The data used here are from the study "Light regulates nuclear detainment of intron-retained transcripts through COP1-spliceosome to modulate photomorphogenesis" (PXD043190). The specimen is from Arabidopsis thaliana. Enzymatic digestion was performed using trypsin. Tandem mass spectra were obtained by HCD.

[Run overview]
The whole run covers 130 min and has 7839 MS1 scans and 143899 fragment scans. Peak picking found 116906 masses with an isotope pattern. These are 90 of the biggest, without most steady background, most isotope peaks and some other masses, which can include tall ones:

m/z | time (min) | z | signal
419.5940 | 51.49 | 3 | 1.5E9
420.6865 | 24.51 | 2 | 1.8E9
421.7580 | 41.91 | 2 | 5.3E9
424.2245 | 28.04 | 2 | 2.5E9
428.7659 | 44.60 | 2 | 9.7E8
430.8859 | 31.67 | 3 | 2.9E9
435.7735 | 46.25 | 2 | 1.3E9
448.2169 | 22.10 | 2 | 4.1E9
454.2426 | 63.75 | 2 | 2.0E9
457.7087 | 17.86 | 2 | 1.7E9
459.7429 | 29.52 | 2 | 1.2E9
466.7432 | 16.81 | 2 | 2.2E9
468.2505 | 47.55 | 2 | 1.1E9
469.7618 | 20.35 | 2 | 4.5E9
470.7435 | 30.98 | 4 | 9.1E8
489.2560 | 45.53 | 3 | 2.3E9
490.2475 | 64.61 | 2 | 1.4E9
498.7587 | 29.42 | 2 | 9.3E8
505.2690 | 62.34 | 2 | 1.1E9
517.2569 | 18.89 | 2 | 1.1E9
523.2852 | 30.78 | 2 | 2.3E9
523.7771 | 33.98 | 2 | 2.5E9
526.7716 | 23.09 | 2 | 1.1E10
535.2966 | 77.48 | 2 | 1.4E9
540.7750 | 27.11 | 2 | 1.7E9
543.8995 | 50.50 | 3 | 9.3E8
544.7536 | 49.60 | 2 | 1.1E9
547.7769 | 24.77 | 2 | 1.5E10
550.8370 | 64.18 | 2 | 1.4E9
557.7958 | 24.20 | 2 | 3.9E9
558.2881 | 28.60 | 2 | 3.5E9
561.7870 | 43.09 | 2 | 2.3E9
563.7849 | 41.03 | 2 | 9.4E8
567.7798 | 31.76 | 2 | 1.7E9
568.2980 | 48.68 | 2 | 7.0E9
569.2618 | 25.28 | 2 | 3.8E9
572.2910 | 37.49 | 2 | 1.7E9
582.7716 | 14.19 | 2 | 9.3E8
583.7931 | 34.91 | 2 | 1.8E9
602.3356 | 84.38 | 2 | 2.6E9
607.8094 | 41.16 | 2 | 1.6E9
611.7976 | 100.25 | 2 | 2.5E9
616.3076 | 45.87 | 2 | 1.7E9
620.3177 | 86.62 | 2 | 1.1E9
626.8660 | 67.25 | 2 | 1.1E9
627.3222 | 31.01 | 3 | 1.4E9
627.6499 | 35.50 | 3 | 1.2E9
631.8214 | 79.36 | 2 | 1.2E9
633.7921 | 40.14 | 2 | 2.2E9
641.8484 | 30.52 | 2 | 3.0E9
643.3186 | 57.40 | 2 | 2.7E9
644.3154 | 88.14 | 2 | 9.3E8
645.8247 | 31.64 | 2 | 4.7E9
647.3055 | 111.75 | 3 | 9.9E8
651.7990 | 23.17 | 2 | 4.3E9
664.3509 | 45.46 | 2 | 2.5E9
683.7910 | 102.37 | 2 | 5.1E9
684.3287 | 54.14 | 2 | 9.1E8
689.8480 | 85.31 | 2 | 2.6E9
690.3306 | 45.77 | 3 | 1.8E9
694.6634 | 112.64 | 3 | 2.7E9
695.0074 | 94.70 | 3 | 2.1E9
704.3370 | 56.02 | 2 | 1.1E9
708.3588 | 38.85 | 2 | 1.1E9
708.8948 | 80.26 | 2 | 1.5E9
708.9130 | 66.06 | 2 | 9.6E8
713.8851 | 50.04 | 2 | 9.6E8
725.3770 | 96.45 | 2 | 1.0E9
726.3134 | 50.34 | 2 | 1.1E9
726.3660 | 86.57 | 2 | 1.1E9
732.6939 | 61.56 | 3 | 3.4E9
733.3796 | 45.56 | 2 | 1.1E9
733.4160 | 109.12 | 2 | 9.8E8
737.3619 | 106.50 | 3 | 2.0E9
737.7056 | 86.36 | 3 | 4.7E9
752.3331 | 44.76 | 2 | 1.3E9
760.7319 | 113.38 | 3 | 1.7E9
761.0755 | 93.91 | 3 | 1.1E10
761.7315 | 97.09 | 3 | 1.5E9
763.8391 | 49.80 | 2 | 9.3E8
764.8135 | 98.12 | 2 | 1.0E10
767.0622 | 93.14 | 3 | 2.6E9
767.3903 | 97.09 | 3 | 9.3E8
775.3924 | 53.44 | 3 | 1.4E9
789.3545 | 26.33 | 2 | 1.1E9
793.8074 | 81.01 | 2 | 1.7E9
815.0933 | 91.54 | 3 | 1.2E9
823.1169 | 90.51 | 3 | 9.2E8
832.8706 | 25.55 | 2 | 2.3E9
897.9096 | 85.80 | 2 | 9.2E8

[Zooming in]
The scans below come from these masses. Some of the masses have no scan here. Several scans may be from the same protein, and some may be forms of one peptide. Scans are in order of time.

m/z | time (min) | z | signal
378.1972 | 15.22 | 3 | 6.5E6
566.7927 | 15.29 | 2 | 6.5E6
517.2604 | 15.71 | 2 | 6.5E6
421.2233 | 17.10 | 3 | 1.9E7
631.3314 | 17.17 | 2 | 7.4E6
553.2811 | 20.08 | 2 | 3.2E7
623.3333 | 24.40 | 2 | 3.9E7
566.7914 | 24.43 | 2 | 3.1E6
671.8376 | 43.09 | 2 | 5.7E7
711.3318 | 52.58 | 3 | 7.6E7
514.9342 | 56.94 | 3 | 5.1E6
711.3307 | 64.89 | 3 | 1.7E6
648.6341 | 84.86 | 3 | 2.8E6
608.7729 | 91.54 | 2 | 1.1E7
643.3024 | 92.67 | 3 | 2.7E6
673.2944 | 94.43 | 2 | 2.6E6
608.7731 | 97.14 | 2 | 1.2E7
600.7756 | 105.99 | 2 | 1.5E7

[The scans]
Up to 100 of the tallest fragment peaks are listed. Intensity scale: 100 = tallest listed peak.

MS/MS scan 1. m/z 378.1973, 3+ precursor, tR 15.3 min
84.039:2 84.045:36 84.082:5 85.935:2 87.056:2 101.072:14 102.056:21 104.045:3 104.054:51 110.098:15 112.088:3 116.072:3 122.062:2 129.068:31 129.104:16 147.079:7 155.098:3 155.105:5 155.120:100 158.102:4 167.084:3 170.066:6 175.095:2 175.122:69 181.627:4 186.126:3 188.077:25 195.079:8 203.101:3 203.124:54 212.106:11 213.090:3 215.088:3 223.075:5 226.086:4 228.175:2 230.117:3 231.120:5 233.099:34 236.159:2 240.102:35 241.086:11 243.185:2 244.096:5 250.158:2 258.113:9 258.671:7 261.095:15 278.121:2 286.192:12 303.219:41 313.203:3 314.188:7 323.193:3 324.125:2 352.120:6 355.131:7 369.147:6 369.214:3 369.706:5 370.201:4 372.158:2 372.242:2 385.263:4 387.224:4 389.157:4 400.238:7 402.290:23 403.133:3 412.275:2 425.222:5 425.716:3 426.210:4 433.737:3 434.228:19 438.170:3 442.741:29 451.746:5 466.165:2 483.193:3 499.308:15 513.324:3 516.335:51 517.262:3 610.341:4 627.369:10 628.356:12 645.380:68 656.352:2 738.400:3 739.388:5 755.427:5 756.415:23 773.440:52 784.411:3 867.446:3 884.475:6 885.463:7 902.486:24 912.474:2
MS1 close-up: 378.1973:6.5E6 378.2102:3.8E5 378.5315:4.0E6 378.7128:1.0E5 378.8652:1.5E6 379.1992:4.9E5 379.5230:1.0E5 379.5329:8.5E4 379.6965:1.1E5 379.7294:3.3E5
Annotated peaks: imm(E-H2O) = 84.045, imm(K-NH3) = 84.082, imm(N) = 87.056, imm(Q) = 101.072, imm(E) = 102.056, imm(M) = 104.054, imm(R-NH3) = 112.088, y(1) = 175.122, a(2) = 203.124, internal-EN-H2O = 226.086, internal-VK = 228.175, internal-EQ-CO = 230.117, b(2) = 231.120, internal-ME-CO = 233.099, internal-EQ-H2O = 240.102, internal-EN = 244.096, y(4)-NH3++ = 250.158, internal-EQ = 258.113, y(4)++ = 258.671, internal-ME = 261.095, y(2)-NH3 = 286.192, y(2) = 303.219, y(5)-H2O++ = 314.188, y(5)++ = 323.193, internal-QEN = 372.158, y(3)-NH3 = 385.263, y(6)++ = 387.224, internal-MEQ = 389.157, y(3) = 402.290, y(7)-H2O++ = 442.741, y(7)++ = 451.746, y(4)-NH3 = 499.308, y(4) = 516.335, y(8)++ = 517.262, y(5)-H2O = 627.369, y(5)-NH3 = 628.356, y(5) = 645.380, y(6)-H2O = 755.427, y(6)-NH3 = 756.415, y(6) = 773.440, y(7)-H2O = 884.475, y(7)-NH3 = 885.463, y(7) = 902.486
Assignment: VMEQENVKR
Reliability: confident, 99%
Protein: Ribulose bisphosphate carboxylase/oxygenase activase, chloroplastic (RCA, P10896)

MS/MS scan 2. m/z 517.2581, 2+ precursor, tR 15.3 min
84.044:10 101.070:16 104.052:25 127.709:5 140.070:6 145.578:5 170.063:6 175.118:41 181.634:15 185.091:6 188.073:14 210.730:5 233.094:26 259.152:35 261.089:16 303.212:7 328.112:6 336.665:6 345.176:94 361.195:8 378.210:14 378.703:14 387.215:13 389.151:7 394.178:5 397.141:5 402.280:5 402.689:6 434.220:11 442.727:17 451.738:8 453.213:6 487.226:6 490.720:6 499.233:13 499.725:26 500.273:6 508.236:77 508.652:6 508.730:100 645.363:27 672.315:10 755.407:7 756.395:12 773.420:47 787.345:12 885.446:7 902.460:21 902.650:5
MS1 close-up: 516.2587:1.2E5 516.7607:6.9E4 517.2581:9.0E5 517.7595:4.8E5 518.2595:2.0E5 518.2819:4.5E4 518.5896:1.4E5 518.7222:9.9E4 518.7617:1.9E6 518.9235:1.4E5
Compared with scan 1, the neutral mass is about 99.07 Da lighter. The peaks in common include that scan's y(1), y(2), y(3), y(6)++ and y(7)++.
Annotated peaks: imm(E-H2O) = 84.044, imm(Q) = 101.070, imm(M) = 104.052, y(1) = 175.118, a(2) = 233.094, b(2) = 261.089, y(2) = 303.212, y(6)-H2O++ = 378.210, y(6)-NH3++ = 378.703, y(6)++ = 387.215, b(3) = 389.151, y(3) = 402.280, y(7)-H2O++ = 442.727, y(7)++ = 451.738, y(5) = 645.363, y(6)-H2O = 755.407, y(6)-NH3 = 756.395, y(6) = 773.420, y(7)-NH3 = 885.446, y(7) = 902.460
Assignment: MEQENVKR
Reliability: confident, 99%
Protein: Ribulose bisphosphate carboxylase/oxygenase activase, chloroplastic (RCA, P10896)

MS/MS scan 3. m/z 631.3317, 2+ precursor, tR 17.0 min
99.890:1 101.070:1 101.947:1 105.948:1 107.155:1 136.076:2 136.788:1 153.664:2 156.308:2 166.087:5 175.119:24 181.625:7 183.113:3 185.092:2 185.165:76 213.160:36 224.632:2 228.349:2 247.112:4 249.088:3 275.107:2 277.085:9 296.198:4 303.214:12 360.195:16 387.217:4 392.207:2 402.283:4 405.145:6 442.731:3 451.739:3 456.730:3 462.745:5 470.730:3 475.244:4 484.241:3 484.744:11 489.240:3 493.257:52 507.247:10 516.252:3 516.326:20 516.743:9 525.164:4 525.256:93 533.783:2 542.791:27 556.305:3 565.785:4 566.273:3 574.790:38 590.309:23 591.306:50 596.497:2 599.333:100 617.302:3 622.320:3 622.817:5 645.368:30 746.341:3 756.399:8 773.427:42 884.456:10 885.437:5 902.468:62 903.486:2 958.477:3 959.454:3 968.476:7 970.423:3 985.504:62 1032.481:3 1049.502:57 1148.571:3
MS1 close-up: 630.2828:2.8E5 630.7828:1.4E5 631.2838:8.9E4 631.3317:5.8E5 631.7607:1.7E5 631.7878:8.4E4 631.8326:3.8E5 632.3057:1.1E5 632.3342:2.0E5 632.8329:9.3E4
Compared with scan 1, this peptide measures about 129.08 Da heavier. Shared peaks include scan 1's y(2), y(3), y(4), y(5), y(6), y(6)++, y(7) and y(7)++. Shifted by that mass: scan 1's b(2) to 360.195 (b(3) here).
Annotated peaks: imm(Q) = 101.070, y(1) = 175.119, a(2) = 185.165, b(2) = 213.160, internal-VM[Oxidation] = 247.112, internal-M[Oxidation]E-CO = 249.088, internal-M[Oxidation]E = 277.085, b(3)-CH4SO = 296.198, y(2) = 303.214, b(3) = 360.195, y(6)++ = 387.217, y(3) = 402.283, internal-M[Oxidation]EQ = 405.145, y(7)-H2O++ = 442.731, y(7)++ = 451.739, b(4) = 489.240, y(8)-CH4SO++ = 493.257, y(8)-H2O++ = 516.252, y(4) = 516.326, y(8)-NH3++ = 516.743, y(8)++ = 525.256, y(9)-CH4SO++ = 542.791, y(9)-H2O++ = 565.785, y(9)-NH3++ = 566.273, y(9)++ = 574.790, p-CH4SO++ = 599.333, b(5) = 617.302, p-NH3++ = 622.817, y(5) = 645.368, b(6) = 746.341, y(6)-NH3 = 756.399, y(6) = 773.427, y(7)-H2O = 884.456, y(7)-NH3 = 885.437, y(7) = 902.468, b(8) = 959.454, y(8)-CH4SO = 985.504, y(8)-NH3 = 1032.481, y(8) = 1049.502, y(9) = 1148.571
Assignment: LVM[Oxidation]EQENVKR
Reliability: confident, 99%
Protein: Ribulose bisphosphate carboxylase/oxygenase activase, chloroplastic (RCA, P10896)

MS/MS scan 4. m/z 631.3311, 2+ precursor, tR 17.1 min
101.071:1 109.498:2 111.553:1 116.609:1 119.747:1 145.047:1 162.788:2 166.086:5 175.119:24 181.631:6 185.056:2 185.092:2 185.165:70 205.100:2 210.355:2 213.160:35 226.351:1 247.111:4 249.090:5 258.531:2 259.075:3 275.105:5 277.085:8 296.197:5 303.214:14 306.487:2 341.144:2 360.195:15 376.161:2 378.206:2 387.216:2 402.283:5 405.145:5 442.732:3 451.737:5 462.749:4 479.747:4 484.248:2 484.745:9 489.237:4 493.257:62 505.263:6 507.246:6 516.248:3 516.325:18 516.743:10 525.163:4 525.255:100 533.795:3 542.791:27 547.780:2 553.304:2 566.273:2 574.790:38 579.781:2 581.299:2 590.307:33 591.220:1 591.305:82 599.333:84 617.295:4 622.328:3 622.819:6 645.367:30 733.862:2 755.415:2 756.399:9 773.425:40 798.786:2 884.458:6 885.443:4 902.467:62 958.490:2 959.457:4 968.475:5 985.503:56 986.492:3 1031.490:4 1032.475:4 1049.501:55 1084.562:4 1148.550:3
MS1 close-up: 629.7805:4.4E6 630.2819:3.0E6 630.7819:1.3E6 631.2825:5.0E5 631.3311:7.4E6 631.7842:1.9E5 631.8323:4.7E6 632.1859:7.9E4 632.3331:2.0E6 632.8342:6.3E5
The same precursor as scan 3 and at about the same time. Recurring here: scan 3's y(5), y(6), y(6)++, y(7), y(7)++, y(8), y(8)++ and y(9)++.
Annotated peaks: imm(Q) = 101.071, y(1) = 175.119, a(2) = 185.165, b(2) = 213.160, internal-VM[Oxidation] = 247.111, internal-M[Oxidation]E-CO = 249.090, internal-M[Oxidation]E-H2O = 259.075, internal-M[Oxidation]E = 277.085, b(3)-CH4SO = 296.197, y(2) = 303.214, b(3) = 360.195, y(6)++ = 387.216, y(3) = 402.283, internal-M[Oxidation]EQ = 405.145, y(7)-H2O++ = 442.732, y(7)++ = 451.737, b(4) = 489.237, y(8)-CH4SO++ = 493.257, y(8)-H2O++ = 516.248, y(4) = 516.325, y(8)-NH3++ = 516.743, y(8)++ = 525.255, y(9)-CH4SO++ = 542.791, y(9)-NH3++ = 566.273, y(9)++ = 574.790, p-CH4SO++ = 599.333, b(5) = 617.295, p-H2O++ = 622.328, p-NH3++ = 622.819, y(5) = 645.367, y(6)-H2O = 755.415, y(6)-NH3 = 756.399, y(6) = 773.425, y(7)-H2O = 884.458, y(7)-NH3 = 885.443, y(7) = 902.467, b(8) = 959.457, y(8)-CH4SO = 985.503, y(8)-H2O = 1031.490, y(8)-NH3 = 1032.475, y(8) = 1049.501
Assignment: LVM[Oxidation]EQENVKR
Reliability: confident, 99%
Protein: Ribulose bisphosphate carboxylase/oxygenase activase, chloroplastic (RCA, P10896)

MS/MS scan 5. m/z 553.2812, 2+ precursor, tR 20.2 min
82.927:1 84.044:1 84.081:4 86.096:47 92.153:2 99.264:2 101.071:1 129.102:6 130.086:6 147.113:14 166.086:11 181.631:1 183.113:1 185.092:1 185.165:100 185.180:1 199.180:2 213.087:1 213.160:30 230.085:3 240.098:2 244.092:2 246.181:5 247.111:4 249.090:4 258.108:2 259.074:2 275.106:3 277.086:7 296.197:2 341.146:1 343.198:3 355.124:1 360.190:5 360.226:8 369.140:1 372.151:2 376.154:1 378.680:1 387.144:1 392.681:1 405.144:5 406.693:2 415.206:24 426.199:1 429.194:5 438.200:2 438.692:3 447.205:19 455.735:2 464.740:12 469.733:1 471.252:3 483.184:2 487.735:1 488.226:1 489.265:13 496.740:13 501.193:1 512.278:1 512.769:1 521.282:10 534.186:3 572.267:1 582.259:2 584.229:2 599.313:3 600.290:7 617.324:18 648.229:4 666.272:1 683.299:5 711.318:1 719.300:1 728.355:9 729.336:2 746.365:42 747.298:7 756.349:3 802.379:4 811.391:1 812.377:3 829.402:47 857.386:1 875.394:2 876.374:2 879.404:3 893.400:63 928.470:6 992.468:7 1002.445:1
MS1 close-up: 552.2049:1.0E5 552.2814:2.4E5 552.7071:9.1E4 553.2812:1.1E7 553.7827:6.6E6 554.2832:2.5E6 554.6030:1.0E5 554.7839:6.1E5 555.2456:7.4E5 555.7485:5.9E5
Against scan 4, this peptide measures about 156.10 Da lighter. Shared peaks include that scan's b(2) and b(3). Shifted by that mass: that scan's y(2) to 147.113 (y(1) here), y(3) to 246.181 (y(2) here), y(4) to 360.226 (y(3) here), y(5) to 489.265 (y(4) here), y(6) to 617.324 (y(5) here).
Annotated peaks: imm(E-H2O) = 84.044, imm(K-NH3) = 84.081, imm(L/I) = 86.096, imm(Q) = 101.071, y(1)-H2O = 129.102, y(1)-NH3 = 130.086, y(1) = 147.113, a(2) = 185.165, b(2) = 213.160, internal-EQ-H2O = 240.098, internal-EN = 244.092, y(2) = 246.181, internal-VM[Oxidation] = 247.111, internal-M[Oxidation]E-CO = 249.090, internal-EQ = 258.108, internal-M[Oxidation]E-H2O = 259.074, internal-M[Oxidation]E = 277.086, b(3)-CH4SO = 296.197, y(3)-NH3 = 343.198, b(3) = 360.190, y(3) = 360.226, internal-QEN = 372.151, internal-VM[Oxidation]E = 376.154, internal-M[Oxidation]EQ = 405.144, y(7)-CH4SO++ = 415.206, y(7)-H2O++ = 438.200, y(7)-NH3++ = 438.692, y(7)++ = 447.205, y(8)-CH4SO++ = 464.740, y(4)-H2O = 471.252, y(8)-H2O++ = 487.735, y(8)-NH3++ = 488.226, y(4) = 489.265, y(8)++ = 496.740, internal-EQEN = 501.193, p-CH4SO++ = 521.282, internal-M[Oxidation]EQE = 534.186, y(5)-H2O = 599.313, y(5)-NH3 = 600.290, y(5) = 617.324, y(6)-H2O = 728.355, y(6)-NH3 = 729.336, y(6) = 746.365, y(7)-CH4SO = 829.402, y(7)-H2O = 875.394, y(7)-NH3 = 876.374, y(7) = 893.400, y(8)-CH4SO = 928.470, y(8) = 992.468
Assignment: LVM[Oxidation]EQENVK
Reliability: confident, 99%
Protein: Ribulose bisphosphate carboxylase/oxygenase activase, chloroplastic (RCA, P10896)

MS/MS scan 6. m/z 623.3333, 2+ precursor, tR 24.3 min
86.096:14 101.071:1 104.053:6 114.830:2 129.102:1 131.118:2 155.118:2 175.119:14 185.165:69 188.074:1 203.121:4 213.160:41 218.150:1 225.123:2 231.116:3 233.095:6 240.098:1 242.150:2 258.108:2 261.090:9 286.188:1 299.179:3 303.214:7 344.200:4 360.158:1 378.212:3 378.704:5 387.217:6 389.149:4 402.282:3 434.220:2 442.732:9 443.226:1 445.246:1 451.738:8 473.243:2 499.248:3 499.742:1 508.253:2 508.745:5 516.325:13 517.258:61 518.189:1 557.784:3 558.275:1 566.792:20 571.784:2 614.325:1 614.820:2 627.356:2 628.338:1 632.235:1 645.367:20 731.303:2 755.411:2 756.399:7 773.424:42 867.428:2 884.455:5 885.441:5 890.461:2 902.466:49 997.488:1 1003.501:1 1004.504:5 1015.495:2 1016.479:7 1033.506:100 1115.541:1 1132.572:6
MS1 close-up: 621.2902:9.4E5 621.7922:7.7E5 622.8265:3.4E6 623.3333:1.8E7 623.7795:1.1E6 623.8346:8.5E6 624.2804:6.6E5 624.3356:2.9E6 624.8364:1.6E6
Compared with scan 4, the neutral mass is about 16.00 Da lighter. Shared peaks include scan 4's y(2), y(3), y(4), y(5), y(6), y(6)++, y(7) and y(7)++. Moved by the same mass, divided by the ion's charge: scan 4's b(3) to 344.200, b(4) to 473.243, y(8) to 1033.506, y(8)++ to 517.258, y(9)++ to 566.792.
Annotated peaks: imm(L/I) = 86.096, imm(Q) = 101.071, imm(M) = 104.053, y(1) = 175.119, a(2) = 185.165, internal-VM-CO = 203.121, b(2) = 213.160, internal-VM = 231.116, internal-ME-CO = 233.095, internal-EQ-H2O = 240.098, internal-EQ = 258.108, internal-ME = 261.090, y(2)-NH3 = 286.188, y(2) = 303.214, b(3) = 344.200, internal-VME = 360.158, y(6)-H2O++ = 378.212, y(6)-NH3++ = 378.704, y(6)++ = 387.217, internal-MEQ = 389.149, y(3) = 402.282, y(7)-H2O++ = 442.732, y(7)-NH3++ = 443.226, a(4) = 445.246, y(7)++ = 451.738, b(4) = 473.243, y(8)-H2O++ = 508.253, y(8)-NH3++ = 508.745, y(4) = 516.325, y(8)++ = 517.258, internal-MEQE = 518.189, y(9)-H2O++ = 557.784, y(9)-NH3++ = 558.275, y(9)++ = 566.792, p-H2O++ = 614.325, p-NH3++ = 614.820, y(5)-H2O = 627.356, y(5)-NH3 = 628.338, y(5) = 645.367, y(6)-H2O = 755.411, y(6)-NH3 = 756.399, y(6) = 773.424, y(7)-H2O = 884.455, y(7)-NH3 = 885.441, y(7) = 902.466, y(8)-H2O = 1015.495, y(8)-NH3 = 1016.479, y(8) = 1033.506, y(9)-NH3 = 1115.541, y(9) = 1132.572
Assignment: LVMEQENVKR
Reliability: confident, 99%
Protein: Ribulose bisphosphate carboxylase/oxygenase activase, chloroplastic (RCA, P10896)

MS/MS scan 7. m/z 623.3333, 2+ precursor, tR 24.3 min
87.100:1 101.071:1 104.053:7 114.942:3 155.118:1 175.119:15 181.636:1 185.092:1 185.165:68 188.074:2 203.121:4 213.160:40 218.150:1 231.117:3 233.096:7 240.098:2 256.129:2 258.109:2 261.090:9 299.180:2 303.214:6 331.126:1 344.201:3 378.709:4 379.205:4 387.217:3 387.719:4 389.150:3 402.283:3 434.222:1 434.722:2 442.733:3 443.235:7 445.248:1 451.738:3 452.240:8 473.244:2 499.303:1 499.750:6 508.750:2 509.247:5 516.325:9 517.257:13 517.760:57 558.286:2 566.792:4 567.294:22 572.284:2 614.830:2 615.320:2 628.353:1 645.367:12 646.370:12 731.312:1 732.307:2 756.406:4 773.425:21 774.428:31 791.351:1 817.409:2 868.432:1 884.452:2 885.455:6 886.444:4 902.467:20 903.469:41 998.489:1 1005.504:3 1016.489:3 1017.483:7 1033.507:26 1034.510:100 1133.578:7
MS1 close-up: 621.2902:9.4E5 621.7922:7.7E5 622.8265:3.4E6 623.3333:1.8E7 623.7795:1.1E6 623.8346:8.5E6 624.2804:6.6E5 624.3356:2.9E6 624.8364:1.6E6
Same precursor as scan 6 and at about the same time. Recurring here: scan 6's y(5), y(6), y(6)++, y(7), y(7)++, y(8), y(8)++ and y(9)++.
Annotated peaks: imm(Q) = 101.071, imm(M) = 104.053, y(1) = 175.119, a(2) = 185.165, internal-VM-CO = 203.121, b(2) = 213.160, internal-VM = 231.117, internal-ME-CO = 233.096, internal-EQ-H2O = 240.098, internal-EQ = 258.109, internal-ME = 261.090, y(2) = 303.214, b(3) = 344.201, y(6)++ = 387.217, internal-MEQ = 389.150, y(3) = 402.283, y(7)-H2O++ = 442.733, a(4) = 445.248, y(7)++ = 451.738, b(4) = 473.244, y(4)-NH3 = 499.303, y(8)-NH3++ = 508.750, y(4) = 516.325, y(8)++ = 517.257, y(9)++ = 566.792, y(5) = 645.367, y(6)-NH3 = 756.406, y(6) = 773.425, y(7)-H2O = 884.452, y(7) = 902.467, y(8)-NH3 = 1016.489, y(8) = 1033.507
Assignment: LVMEQENVKR
Reliability: confident, 99%
Protein: Ribulose bisphosphate carboxylase/oxygenase activase, chloroplastic (RCA, P10896)

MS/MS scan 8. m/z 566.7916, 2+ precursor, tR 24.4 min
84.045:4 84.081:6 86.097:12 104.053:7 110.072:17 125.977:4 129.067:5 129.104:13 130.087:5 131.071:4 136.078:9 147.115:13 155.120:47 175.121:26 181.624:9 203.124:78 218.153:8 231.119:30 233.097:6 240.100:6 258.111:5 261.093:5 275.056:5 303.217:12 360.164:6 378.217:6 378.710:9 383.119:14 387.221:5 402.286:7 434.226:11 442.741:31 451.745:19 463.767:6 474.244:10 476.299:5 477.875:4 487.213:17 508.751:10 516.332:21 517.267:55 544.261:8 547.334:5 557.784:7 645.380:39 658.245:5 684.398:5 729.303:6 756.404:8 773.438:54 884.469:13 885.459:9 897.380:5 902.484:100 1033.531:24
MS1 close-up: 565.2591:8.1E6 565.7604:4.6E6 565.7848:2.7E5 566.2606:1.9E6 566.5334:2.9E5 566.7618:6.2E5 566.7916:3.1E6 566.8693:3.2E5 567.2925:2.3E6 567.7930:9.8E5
The same neutral mass as scan 1, at another charge, but 9 min later. Shared peaks include scan 1's y(3), y(4), y(5), y(6), y(6)++, y(7), y(7)++ and y(8)++.
Annotated peaks: imm(E-H2O) = 84.045, imm(K-NH3) = 84.081, imm(M) = 104.053, y(1) = 175.121, a(2) = 203.124, b(2) = 231.119, internal-ME-CO = 233.097, internal-EQ-H2O = 240.100, internal-EQ = 258.111, internal-ME = 261.093, y(2) = 303.217, b(3) = 360.164, y(6)-H2O++ = 378.217, y(6)-NH3++ = 378.710, y(6)++ = 387.221, y(3) = 402.286, y(7)-H2O++ = 442.741, y(7)++ = 451.745, y(8)-NH3++ = 508.751, y(4) = 516.332, y(8)++ = 517.267, y(5) = 645.380, y(6)-NH3 = 756.404, y(6) = 773.438, y(7)-H2O = 884.469, y(7)-NH3 = 885.459, y(7) = 902.484, y(8) = 1033.531
Assignment: VMEQENVKR
Reliability: confident, 99%
Protein: Ribulose bisphosphate carboxylase/oxygenase activase, chloroplastic (RCA, P10896)

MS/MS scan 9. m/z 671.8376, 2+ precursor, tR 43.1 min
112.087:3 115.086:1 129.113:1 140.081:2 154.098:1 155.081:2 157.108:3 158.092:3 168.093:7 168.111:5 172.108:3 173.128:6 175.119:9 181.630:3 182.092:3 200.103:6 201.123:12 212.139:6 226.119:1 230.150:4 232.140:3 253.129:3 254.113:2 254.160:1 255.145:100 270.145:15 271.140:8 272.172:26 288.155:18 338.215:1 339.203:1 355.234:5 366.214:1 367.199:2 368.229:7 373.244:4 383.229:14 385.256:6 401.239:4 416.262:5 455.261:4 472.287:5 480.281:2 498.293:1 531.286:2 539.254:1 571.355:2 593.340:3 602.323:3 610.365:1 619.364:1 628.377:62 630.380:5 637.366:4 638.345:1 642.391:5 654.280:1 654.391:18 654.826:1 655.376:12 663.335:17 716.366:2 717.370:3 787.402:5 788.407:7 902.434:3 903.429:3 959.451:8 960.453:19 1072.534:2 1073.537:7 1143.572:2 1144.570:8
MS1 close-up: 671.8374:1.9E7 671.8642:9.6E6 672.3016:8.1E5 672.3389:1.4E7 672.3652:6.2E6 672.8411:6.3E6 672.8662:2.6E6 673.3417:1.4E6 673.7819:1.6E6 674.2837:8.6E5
Annotated peaks: imm(R-NH3) = 112.087, imm(R) = 129.113, y(1)-H2O = 157.108, y(1)-NH3 = 158.092, a(2) = 172.108, y(1) = 175.119, b(2)-H2O = 182.092, b(2) = 200.103, y(2) = 232.140, b(3)-H2O = 253.129, b(3)-NH3 = 254.113, b(3) = 271.140, b(4)-H2O = 366.214, b(4)-NH3 = 367.199, y(4) = 416.262, y(5) = 531.286, y(6) = 602.323, y(7) = 716.366, y(8) = 787.402, y(9) = 902.434, y(10) = 959.451, y(11) = 1072.534, y(12) = 1143.572
Assignment: QAALGDANADAIGR
Reliability: confident, 99%
Protein: Ribulose bisphosphate carboxylase/oxygenase activase, chloroplastic (RCA, P10896)

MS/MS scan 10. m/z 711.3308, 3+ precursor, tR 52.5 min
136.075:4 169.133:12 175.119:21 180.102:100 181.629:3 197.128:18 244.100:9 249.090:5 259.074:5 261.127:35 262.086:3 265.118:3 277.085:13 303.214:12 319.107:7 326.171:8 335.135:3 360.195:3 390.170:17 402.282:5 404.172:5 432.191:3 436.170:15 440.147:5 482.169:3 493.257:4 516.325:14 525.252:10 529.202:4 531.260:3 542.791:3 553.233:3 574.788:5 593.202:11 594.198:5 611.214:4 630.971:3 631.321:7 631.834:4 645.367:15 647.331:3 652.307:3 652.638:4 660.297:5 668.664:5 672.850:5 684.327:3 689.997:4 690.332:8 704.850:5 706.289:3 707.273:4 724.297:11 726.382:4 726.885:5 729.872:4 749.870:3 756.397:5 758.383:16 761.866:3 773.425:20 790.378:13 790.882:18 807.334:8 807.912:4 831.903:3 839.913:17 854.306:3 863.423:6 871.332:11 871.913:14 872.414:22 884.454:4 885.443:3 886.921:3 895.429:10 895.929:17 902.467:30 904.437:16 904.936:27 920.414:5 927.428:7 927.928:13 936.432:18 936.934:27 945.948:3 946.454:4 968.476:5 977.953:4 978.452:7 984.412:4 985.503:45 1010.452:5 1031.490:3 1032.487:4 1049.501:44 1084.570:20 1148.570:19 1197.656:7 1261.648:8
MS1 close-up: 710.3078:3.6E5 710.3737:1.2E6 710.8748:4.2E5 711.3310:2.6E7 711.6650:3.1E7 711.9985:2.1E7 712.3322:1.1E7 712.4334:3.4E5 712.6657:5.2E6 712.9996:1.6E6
Relative to scan 3, the neutral mass is about 870.32 Da heavier. Recurring here: scan 3's y(4), y(5), y(6), y(7), y(8), y(8)++, y(9) and y(9)++.
Annotated peaks: imm(Y) = 136.075, y(1) = 175.119, y(2) = 303.214, internal-YGN = 335.135, internal-LVM[Oxidation] = 360.195, y(3) = 402.282, y(8)-CH4SO++ = 493.257, y(4) = 516.325, y(8)++ = 525.252, y(9)-CH4SO++ = 542.791, y(9)++ = 574.788, y(5) = 645.367, p-CH4SO+++ = 689.997, p-CH4SO+++ isotope = 690.332, y(6)-NH3 = 756.397, y(6) = 773.425, b(7)-NH3 = 854.306, b(7) = 871.332, y(7)-H2O = 884.454, y(7)-NH3 = 885.443, y(7) = 902.467, b(8) = 984.412, y(8)-CH4SO = 985.503, y(8)-H2O = 1031.490, y(8) = 1049.501, y(9)-CH4SO = 1084.570, y(9) = 1148.570, y(10)-CH4SO = 1197.656, y(10) = 1261.648
Assignment: LMEYGNM[Dioxidation]LVM[Oxidation]EQENVKR
Reliability: possible, 60%
Lower-ranked matches: LM[Dioxidation]EYGNMLVM[Oxidation]EQENVKR - unlikely, 25%; other - unlikely, 15%
Protein: Ribulose bisphosphate carboxylase/oxygenase activase, chloroplastic (RCA, P10896)

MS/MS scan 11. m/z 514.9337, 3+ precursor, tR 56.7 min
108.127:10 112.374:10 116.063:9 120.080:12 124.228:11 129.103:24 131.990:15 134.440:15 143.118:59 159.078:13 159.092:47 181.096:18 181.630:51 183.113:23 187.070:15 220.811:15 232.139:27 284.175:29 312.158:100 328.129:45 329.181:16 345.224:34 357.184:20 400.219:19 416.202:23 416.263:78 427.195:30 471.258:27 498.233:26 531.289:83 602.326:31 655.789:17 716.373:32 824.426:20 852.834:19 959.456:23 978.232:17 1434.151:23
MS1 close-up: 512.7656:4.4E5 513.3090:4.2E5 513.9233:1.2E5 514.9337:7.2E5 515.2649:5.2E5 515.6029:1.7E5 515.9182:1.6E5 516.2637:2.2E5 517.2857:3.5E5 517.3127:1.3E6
Relative to scan 9, the neutral mass is about 200.12 Da heavier. Recurring here: scan 9's y(2), y(4), y(5), y(6), y(7) and y(10). Shifted by that mass: that scan's b(2) to 400.219 (b(4) here), b(3) to 471.258 (b(5) here).
Annotated peaks: internal-DA-CO = 159.078, b(2)-H2O = 183.113, internal-DA = 187.070, y(2) = 232.139, b(3)-NH3 = 312.158, b(3) = 329.181, y(3) = 345.224, b(4) = 400.219, y(4) = 416.263, b(5) = 471.258, y(5) = 531.289, y(6) = 602.326, y(7) = 716.373, y(10) = 959.456
Assignment: LSQAALGDANADAIGR
Reliability: confident, 99%
Protein: Ribulose bisphosphate carboxylase/oxygenase activase, chloroplastic (RCA, P10896)

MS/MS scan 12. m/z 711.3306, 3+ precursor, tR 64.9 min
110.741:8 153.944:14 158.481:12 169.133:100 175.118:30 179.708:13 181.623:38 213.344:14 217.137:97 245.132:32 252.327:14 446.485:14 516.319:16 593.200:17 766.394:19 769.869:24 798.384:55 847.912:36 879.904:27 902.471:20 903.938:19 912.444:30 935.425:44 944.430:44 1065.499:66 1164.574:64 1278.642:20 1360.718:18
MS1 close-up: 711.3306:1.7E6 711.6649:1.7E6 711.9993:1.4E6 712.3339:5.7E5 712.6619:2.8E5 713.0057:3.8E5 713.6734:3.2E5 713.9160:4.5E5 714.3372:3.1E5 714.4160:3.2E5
Against scan 3, the neutral mass is about 870.32 Da heavier. The peaks in common include that scan's y(1), y(4) and y(7).
Annotated peaks: y(1) = 175.118, a(2) = 217.137, b(2) = 245.132, y(4) = 516.319, y(12)++ = 769.869, y(13)++ = 798.384, y(14)-CH4SO++ = 847.912, y(14)++ = 879.904, y(7) = 902.471, y(15)-H2O++ = 935.425, y(15)++ = 944.430, y(8) = 1065.499, y(9) = 1164.574
Assignment: LMEYGNM[Oxidation]LVM[Dioxidation]EQENVKR
Reliability: probable, 90%
Protein: Ribulose bisphosphate carboxylase/oxygenase activase, chloroplastic (RCA, P10896)

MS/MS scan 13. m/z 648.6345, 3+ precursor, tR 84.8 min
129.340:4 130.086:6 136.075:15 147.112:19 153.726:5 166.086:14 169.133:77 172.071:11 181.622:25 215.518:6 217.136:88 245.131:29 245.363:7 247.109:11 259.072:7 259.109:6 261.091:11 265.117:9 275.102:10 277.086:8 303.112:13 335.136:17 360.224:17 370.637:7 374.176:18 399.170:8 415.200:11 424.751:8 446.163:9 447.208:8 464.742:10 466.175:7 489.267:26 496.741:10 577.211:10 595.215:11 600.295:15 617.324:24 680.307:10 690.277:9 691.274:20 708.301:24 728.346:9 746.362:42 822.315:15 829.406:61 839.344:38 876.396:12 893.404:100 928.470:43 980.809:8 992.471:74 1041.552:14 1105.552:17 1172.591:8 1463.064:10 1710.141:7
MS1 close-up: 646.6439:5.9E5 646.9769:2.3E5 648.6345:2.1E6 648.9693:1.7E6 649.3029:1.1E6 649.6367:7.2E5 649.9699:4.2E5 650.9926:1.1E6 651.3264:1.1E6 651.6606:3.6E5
Compared with scan 5, the neutral mass is about 838.33 Da heavier. Recurring here: scan 5's y(3), y(4), y(5), y(6), y(7), y(7)++, y(8) and y(8)++.
Annotated peaks: y(1)-NH3 = 130.086, imm(Y) = 136.075, y(1) = 147.112, internal-GN = 172.071, a(2) = 217.136, b(2) = 245.131, internal-VM[Oxidation] = 247.109, internal-ME = 261.091, internal-M[Oxidation]E = 277.086, internal-GNM = 303.112, internal-YGN = 335.136, y(3) = 360.224, b(3) = 374.176, y(7)++ = 447.208, y(8)-CH4SO++ = 464.742, internal-YGNM = 466.175, y(4) = 489.267, y(8)++ = 496.741, y(5)-NH3 = 600.295, y(5) = 617.324, a(6) = 680.307, b(6)-NH3 = 691.274, b(6) = 708.301, y(6) = 746.362, b(7)-NH3 = 822.315, y(7)-CH4SO = 829.406, b(7) = 839.344, y(7) = 893.404, y(8)-CH4SO = 928.470, y(8) = 992.471, y(9)-CH4SO = 1041.552, y(9) = 1105.552, y(10)-CH4SO = 1172.591
Assignment: LMEYGNMLVM[Oxidation]EQENVK
Reliability: confident, 99%
Protein: Ribulose bisphosphate carboxylase/oxygenase activase, chloroplastic (RCA, P10896)

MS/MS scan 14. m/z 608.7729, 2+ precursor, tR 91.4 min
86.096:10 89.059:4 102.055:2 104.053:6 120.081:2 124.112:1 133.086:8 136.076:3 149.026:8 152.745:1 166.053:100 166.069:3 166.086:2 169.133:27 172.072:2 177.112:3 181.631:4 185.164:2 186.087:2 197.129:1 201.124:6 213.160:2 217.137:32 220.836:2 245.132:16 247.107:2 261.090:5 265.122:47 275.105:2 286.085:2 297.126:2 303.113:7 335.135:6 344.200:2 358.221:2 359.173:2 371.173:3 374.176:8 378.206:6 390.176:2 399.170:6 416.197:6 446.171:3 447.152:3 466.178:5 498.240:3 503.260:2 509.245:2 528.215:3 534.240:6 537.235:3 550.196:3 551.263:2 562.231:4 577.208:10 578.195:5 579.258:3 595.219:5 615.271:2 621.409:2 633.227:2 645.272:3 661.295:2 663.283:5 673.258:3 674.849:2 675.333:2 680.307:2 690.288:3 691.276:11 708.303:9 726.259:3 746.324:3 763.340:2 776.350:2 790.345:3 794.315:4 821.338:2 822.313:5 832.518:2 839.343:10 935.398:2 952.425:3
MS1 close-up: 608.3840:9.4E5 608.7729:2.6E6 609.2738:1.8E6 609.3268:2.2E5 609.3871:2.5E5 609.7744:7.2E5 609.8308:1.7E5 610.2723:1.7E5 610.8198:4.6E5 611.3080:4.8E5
Compared with scan 13, this peptide measures about 727.35 Da lighter. Shared peaks include that scan's b(2), b(3), b(6) and b(7). Shifted by that mass: that scan's y(7) to 166.053 (y(1) here), y(8) to 265.122 (y(2) here), y(9) to 378.206 (y(3) here).
Annotated peaks: imm(L/I) = 86.096, imm(E) = 102.055, imm(M) = 104.053, imm(Y) = 136.076, y(1) = 166.053, internal-GN = 172.072, internal-LV-CO = 185.164, y(2)-CH4SO = 201.124, internal-LV = 213.160, a(2) = 217.137, b(2) = 245.132, internal-ME = 261.090, y(2) = 265.122, internal-GNM = 303.113, internal-YGN = 335.135, internal-MLV = 344.200, internal-NML = 359.173, b(3) = 374.176, y(3) = 378.206, internal-GNML = 416.197, internal-YGNM = 466.178, y(4) = 509.245, b(4) = 537.235, y(6)-NH3 = 663.283, y(6) = 680.307, b(6)-H2O = 690.288, b(6)-NH3 = 691.276, b(6) = 708.303, b(7)-H2O = 821.338, b(7)-NH3 = 822.313, b(7) = 839.343, b(8)-NH3 = 935.398, b(8) = 952.425
Assignment: LMEYGNMLVM[Oxidation]
Reliability: confident, 99%
Protein: Ribulose bisphosphate carboxylase/oxygenase activase, chloroplastic (RCA, P10896)

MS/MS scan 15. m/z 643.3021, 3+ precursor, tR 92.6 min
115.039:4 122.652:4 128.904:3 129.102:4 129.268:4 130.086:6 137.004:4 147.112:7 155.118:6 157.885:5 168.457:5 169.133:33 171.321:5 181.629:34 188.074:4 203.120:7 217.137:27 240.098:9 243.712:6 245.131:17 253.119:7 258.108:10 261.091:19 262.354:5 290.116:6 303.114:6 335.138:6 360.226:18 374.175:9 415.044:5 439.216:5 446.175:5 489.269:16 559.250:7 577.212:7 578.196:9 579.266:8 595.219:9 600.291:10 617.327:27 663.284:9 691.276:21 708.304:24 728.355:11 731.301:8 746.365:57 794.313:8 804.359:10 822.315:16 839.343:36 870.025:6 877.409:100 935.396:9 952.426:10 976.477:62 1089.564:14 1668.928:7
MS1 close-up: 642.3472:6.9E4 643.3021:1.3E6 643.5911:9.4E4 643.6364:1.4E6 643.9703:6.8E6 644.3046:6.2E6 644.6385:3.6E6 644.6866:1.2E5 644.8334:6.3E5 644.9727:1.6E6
Relative to scan 13, the neutral mass is about 16.00 Da lighter. Recurring here: scan 13's b(3), b(6), b(7), y(1), y(3), y(4), y(5) and y(6). Moved by the same mass: scan 13's y(7) to 877.409, y(8) to 976.477, y(9) to 1089.564.
Annotated peaks: y(1)-H2O = 129.102, y(1)-NH3 = 130.086, y(1) = 147.112, a(2) = 217.137, internal-EQ-H2O = 240.098, b(2) = 245.131, internal-EQ = 258.108, internal-ME = 261.091, internal-GNM = 303.114, internal-YGN = 335.138, y(3) = 360.226, b(3) = 374.175, y(4) = 489.269, y(5)-NH3 = 600.291, y(5) = 617.327, b(6)-NH3 = 691.276, b(6) = 708.304, y(6)-H2O = 728.355, y(6) = 746.365, b(7)-NH3 = 822.315, b(7) = 839.343, y(7) = 877.409, b(8)-NH3 = 935.396, b(8) = 952.426, y(8) = 976.477, y(9) = 1089.564
Assignment: LMEYGNMLVMEQENVK
Reliability: confident, 99%
Protein: Ribulose bisphosphate carboxylase/oxygenase activase, chloroplastic (RCA, P10896)

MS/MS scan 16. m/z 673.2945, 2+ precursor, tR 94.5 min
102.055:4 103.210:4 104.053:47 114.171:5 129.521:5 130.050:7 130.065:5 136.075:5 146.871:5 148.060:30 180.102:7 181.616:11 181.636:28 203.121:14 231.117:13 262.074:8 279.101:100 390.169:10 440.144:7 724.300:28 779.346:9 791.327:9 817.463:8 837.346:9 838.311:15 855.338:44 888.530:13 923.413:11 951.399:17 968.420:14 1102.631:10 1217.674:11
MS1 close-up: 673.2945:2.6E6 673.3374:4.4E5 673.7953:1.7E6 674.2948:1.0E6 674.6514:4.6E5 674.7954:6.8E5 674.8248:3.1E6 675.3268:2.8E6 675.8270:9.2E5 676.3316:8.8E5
Annotated peaks: imm(E) = 102.055, imm(M) = 104.053, y(1)-H2O = 130.050, imm(Y) = 136.075, y(1) = 148.060, internal-VM-CO = 203.121, internal-VM = 231.117, y(2) = 279.101, b(3) = 390.169, b(6) = 724.300, b(7)-NH3 = 838.311, b(7) = 855.338, b(8)-NH3 = 951.399, b(8) = 968.420
Assignment: LM[Oxidation]EYGNMLVME
Reliability: confident, 99%
Protein: Ribulose bisphosphate carboxylase/oxygenase activase, chloroplastic (RCA, P10896)

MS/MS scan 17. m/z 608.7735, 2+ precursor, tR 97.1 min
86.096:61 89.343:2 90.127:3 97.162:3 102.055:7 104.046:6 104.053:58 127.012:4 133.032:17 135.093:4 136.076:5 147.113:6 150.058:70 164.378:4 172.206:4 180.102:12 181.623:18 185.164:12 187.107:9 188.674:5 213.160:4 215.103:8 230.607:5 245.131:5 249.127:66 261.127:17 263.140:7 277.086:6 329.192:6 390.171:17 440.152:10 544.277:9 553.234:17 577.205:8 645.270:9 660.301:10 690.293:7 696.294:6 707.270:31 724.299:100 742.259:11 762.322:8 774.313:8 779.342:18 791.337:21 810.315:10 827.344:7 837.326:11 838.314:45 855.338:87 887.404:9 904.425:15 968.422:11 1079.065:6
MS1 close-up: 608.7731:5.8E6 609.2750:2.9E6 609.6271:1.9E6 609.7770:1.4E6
Compared with scan 16, the neutral mass is about 129.04 Da lighter. Recurring here: scan 16's b(3), b(6), b(7) and b(8). Shifted by that mass: that scan's y(2) to 150.058 (y(1) here).
Annotated peaks: imm(L/I) = 86.096, imm(E) = 102.055, imm(M) = 104.053, imm(Y) = 136.076, y(1) = 150.058, internal-LV-CO = 185.164, internal-LV = 213.160, internal-ML = 245.131, y(2) = 249.127, b(2) = 261.127, internal-M[Oxidation]E = 277.086, b(3) = 390.171, internal-M[Oxidation]EY = 440.152, b(4) = 553.234, b(6)-CH4SO = 660.301, b(6)-NH3 = 707.270, b(6) = 724.299, b(7)-CH4SO = 791.337, a(7) = 827.344, b(7)-H2O = 837.326, b(7)-NH3 = 838.314, b(7) = 855.338, b(8)-CH4SO = 904.425, b(8) = 968.422
Assignment: LM[Oxidation]EYGNMLVM
Reliability: confident, 99%
Protein: Ribulose bisphosphate carboxylase/oxygenase activase, chloroplastic (RCA, P10896)

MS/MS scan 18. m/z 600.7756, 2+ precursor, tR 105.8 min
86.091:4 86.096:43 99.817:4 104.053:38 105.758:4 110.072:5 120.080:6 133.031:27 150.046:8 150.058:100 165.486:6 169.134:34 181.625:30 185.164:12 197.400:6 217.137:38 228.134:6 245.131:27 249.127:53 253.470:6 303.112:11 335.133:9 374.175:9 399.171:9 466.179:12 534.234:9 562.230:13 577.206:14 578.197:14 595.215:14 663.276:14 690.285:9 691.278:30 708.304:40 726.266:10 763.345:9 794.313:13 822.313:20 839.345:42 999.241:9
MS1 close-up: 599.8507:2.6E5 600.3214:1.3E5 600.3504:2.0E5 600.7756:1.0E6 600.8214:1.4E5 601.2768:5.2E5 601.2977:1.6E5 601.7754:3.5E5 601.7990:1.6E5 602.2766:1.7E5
Against scan 14, the neutral mass is about 15.99 Da lighter. The peaks in common include that scan's b(2), b(3), b(6) and b(7). Moved by the same mass: that scan's y(1) to 150.058, y(2) to 249.127.
Annotated peaks: imm(L/I) = 86.096, imm(M) = 104.053, y(1) = 150.058, a(2) = 217.137, b(2) = 245.131, y(2) = 249.127, internal-GNM = 303.112, internal-YGN = 335.133, b(3) = 374.175, internal-YGNM = 466.179, b(6)-H2O = 690.285, b(6)-NH3 = 691.278, b(6) = 708.304, b(7)-NH3 = 822.313, b(7) = 839.345
Assignment: LMEYGNMLVM
Reliability: confident, 99%
Protein: Ribulose bisphosphate carboxylase/oxygenase activase, chloroplastic (RCA, P10896)

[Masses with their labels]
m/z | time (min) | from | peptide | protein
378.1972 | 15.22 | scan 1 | VMEQENVKR | RCA
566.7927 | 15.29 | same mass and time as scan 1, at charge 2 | VMEQENVKR | RCA
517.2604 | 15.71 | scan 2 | MEQENVKR | RCA
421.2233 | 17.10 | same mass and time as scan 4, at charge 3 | LVM[Oxidation]EQENVKR | RCA
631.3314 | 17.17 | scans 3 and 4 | LVM[Oxidation]EQENVKR | RCA
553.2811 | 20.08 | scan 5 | LVM[Oxidation]EQENVK | RCA
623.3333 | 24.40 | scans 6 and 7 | LVMEQENVKR | RCA
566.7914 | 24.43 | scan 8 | VMEQENVKR | RCA
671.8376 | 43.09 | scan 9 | QAALGDANADAIGR | RCA
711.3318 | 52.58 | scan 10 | LMEYGNM[Dioxidation]LVM[Oxidation]EQENVKR (site uncertain) | RCA
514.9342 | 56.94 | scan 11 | LSQAALGDANADAIGR | RCA
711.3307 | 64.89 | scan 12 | LMEYGNM[Oxidation]LVM[Dioxidation]EQENVKR | RCA
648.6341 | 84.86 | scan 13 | LMEYGNMLVM[Oxidation]EQENVK | RCA
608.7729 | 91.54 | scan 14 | LMEYGNMLVM[Oxidation] | RCA
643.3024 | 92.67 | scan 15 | LMEYGNMLVMEQENVK | RCA
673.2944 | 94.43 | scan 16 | LM[Oxidation]EYGNMLVME | RCA
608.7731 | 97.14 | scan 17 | LM[Oxidation]EYGNMLVM | RCA
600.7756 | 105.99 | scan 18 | LMEYGNMLVM | RCA

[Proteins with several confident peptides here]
- Scans 1, 2, 3, 4, 5, 6, 7, 8, 9, 10, 11, 12, 13, 14, 15, 16, 17 and 18: 10 peptides of Ribulose bisphosphate carboxylase/oxygenase activase, chloroplastic (RCA, P10896). These scans cover residues 393-409 and 417-432 of its 474 residues.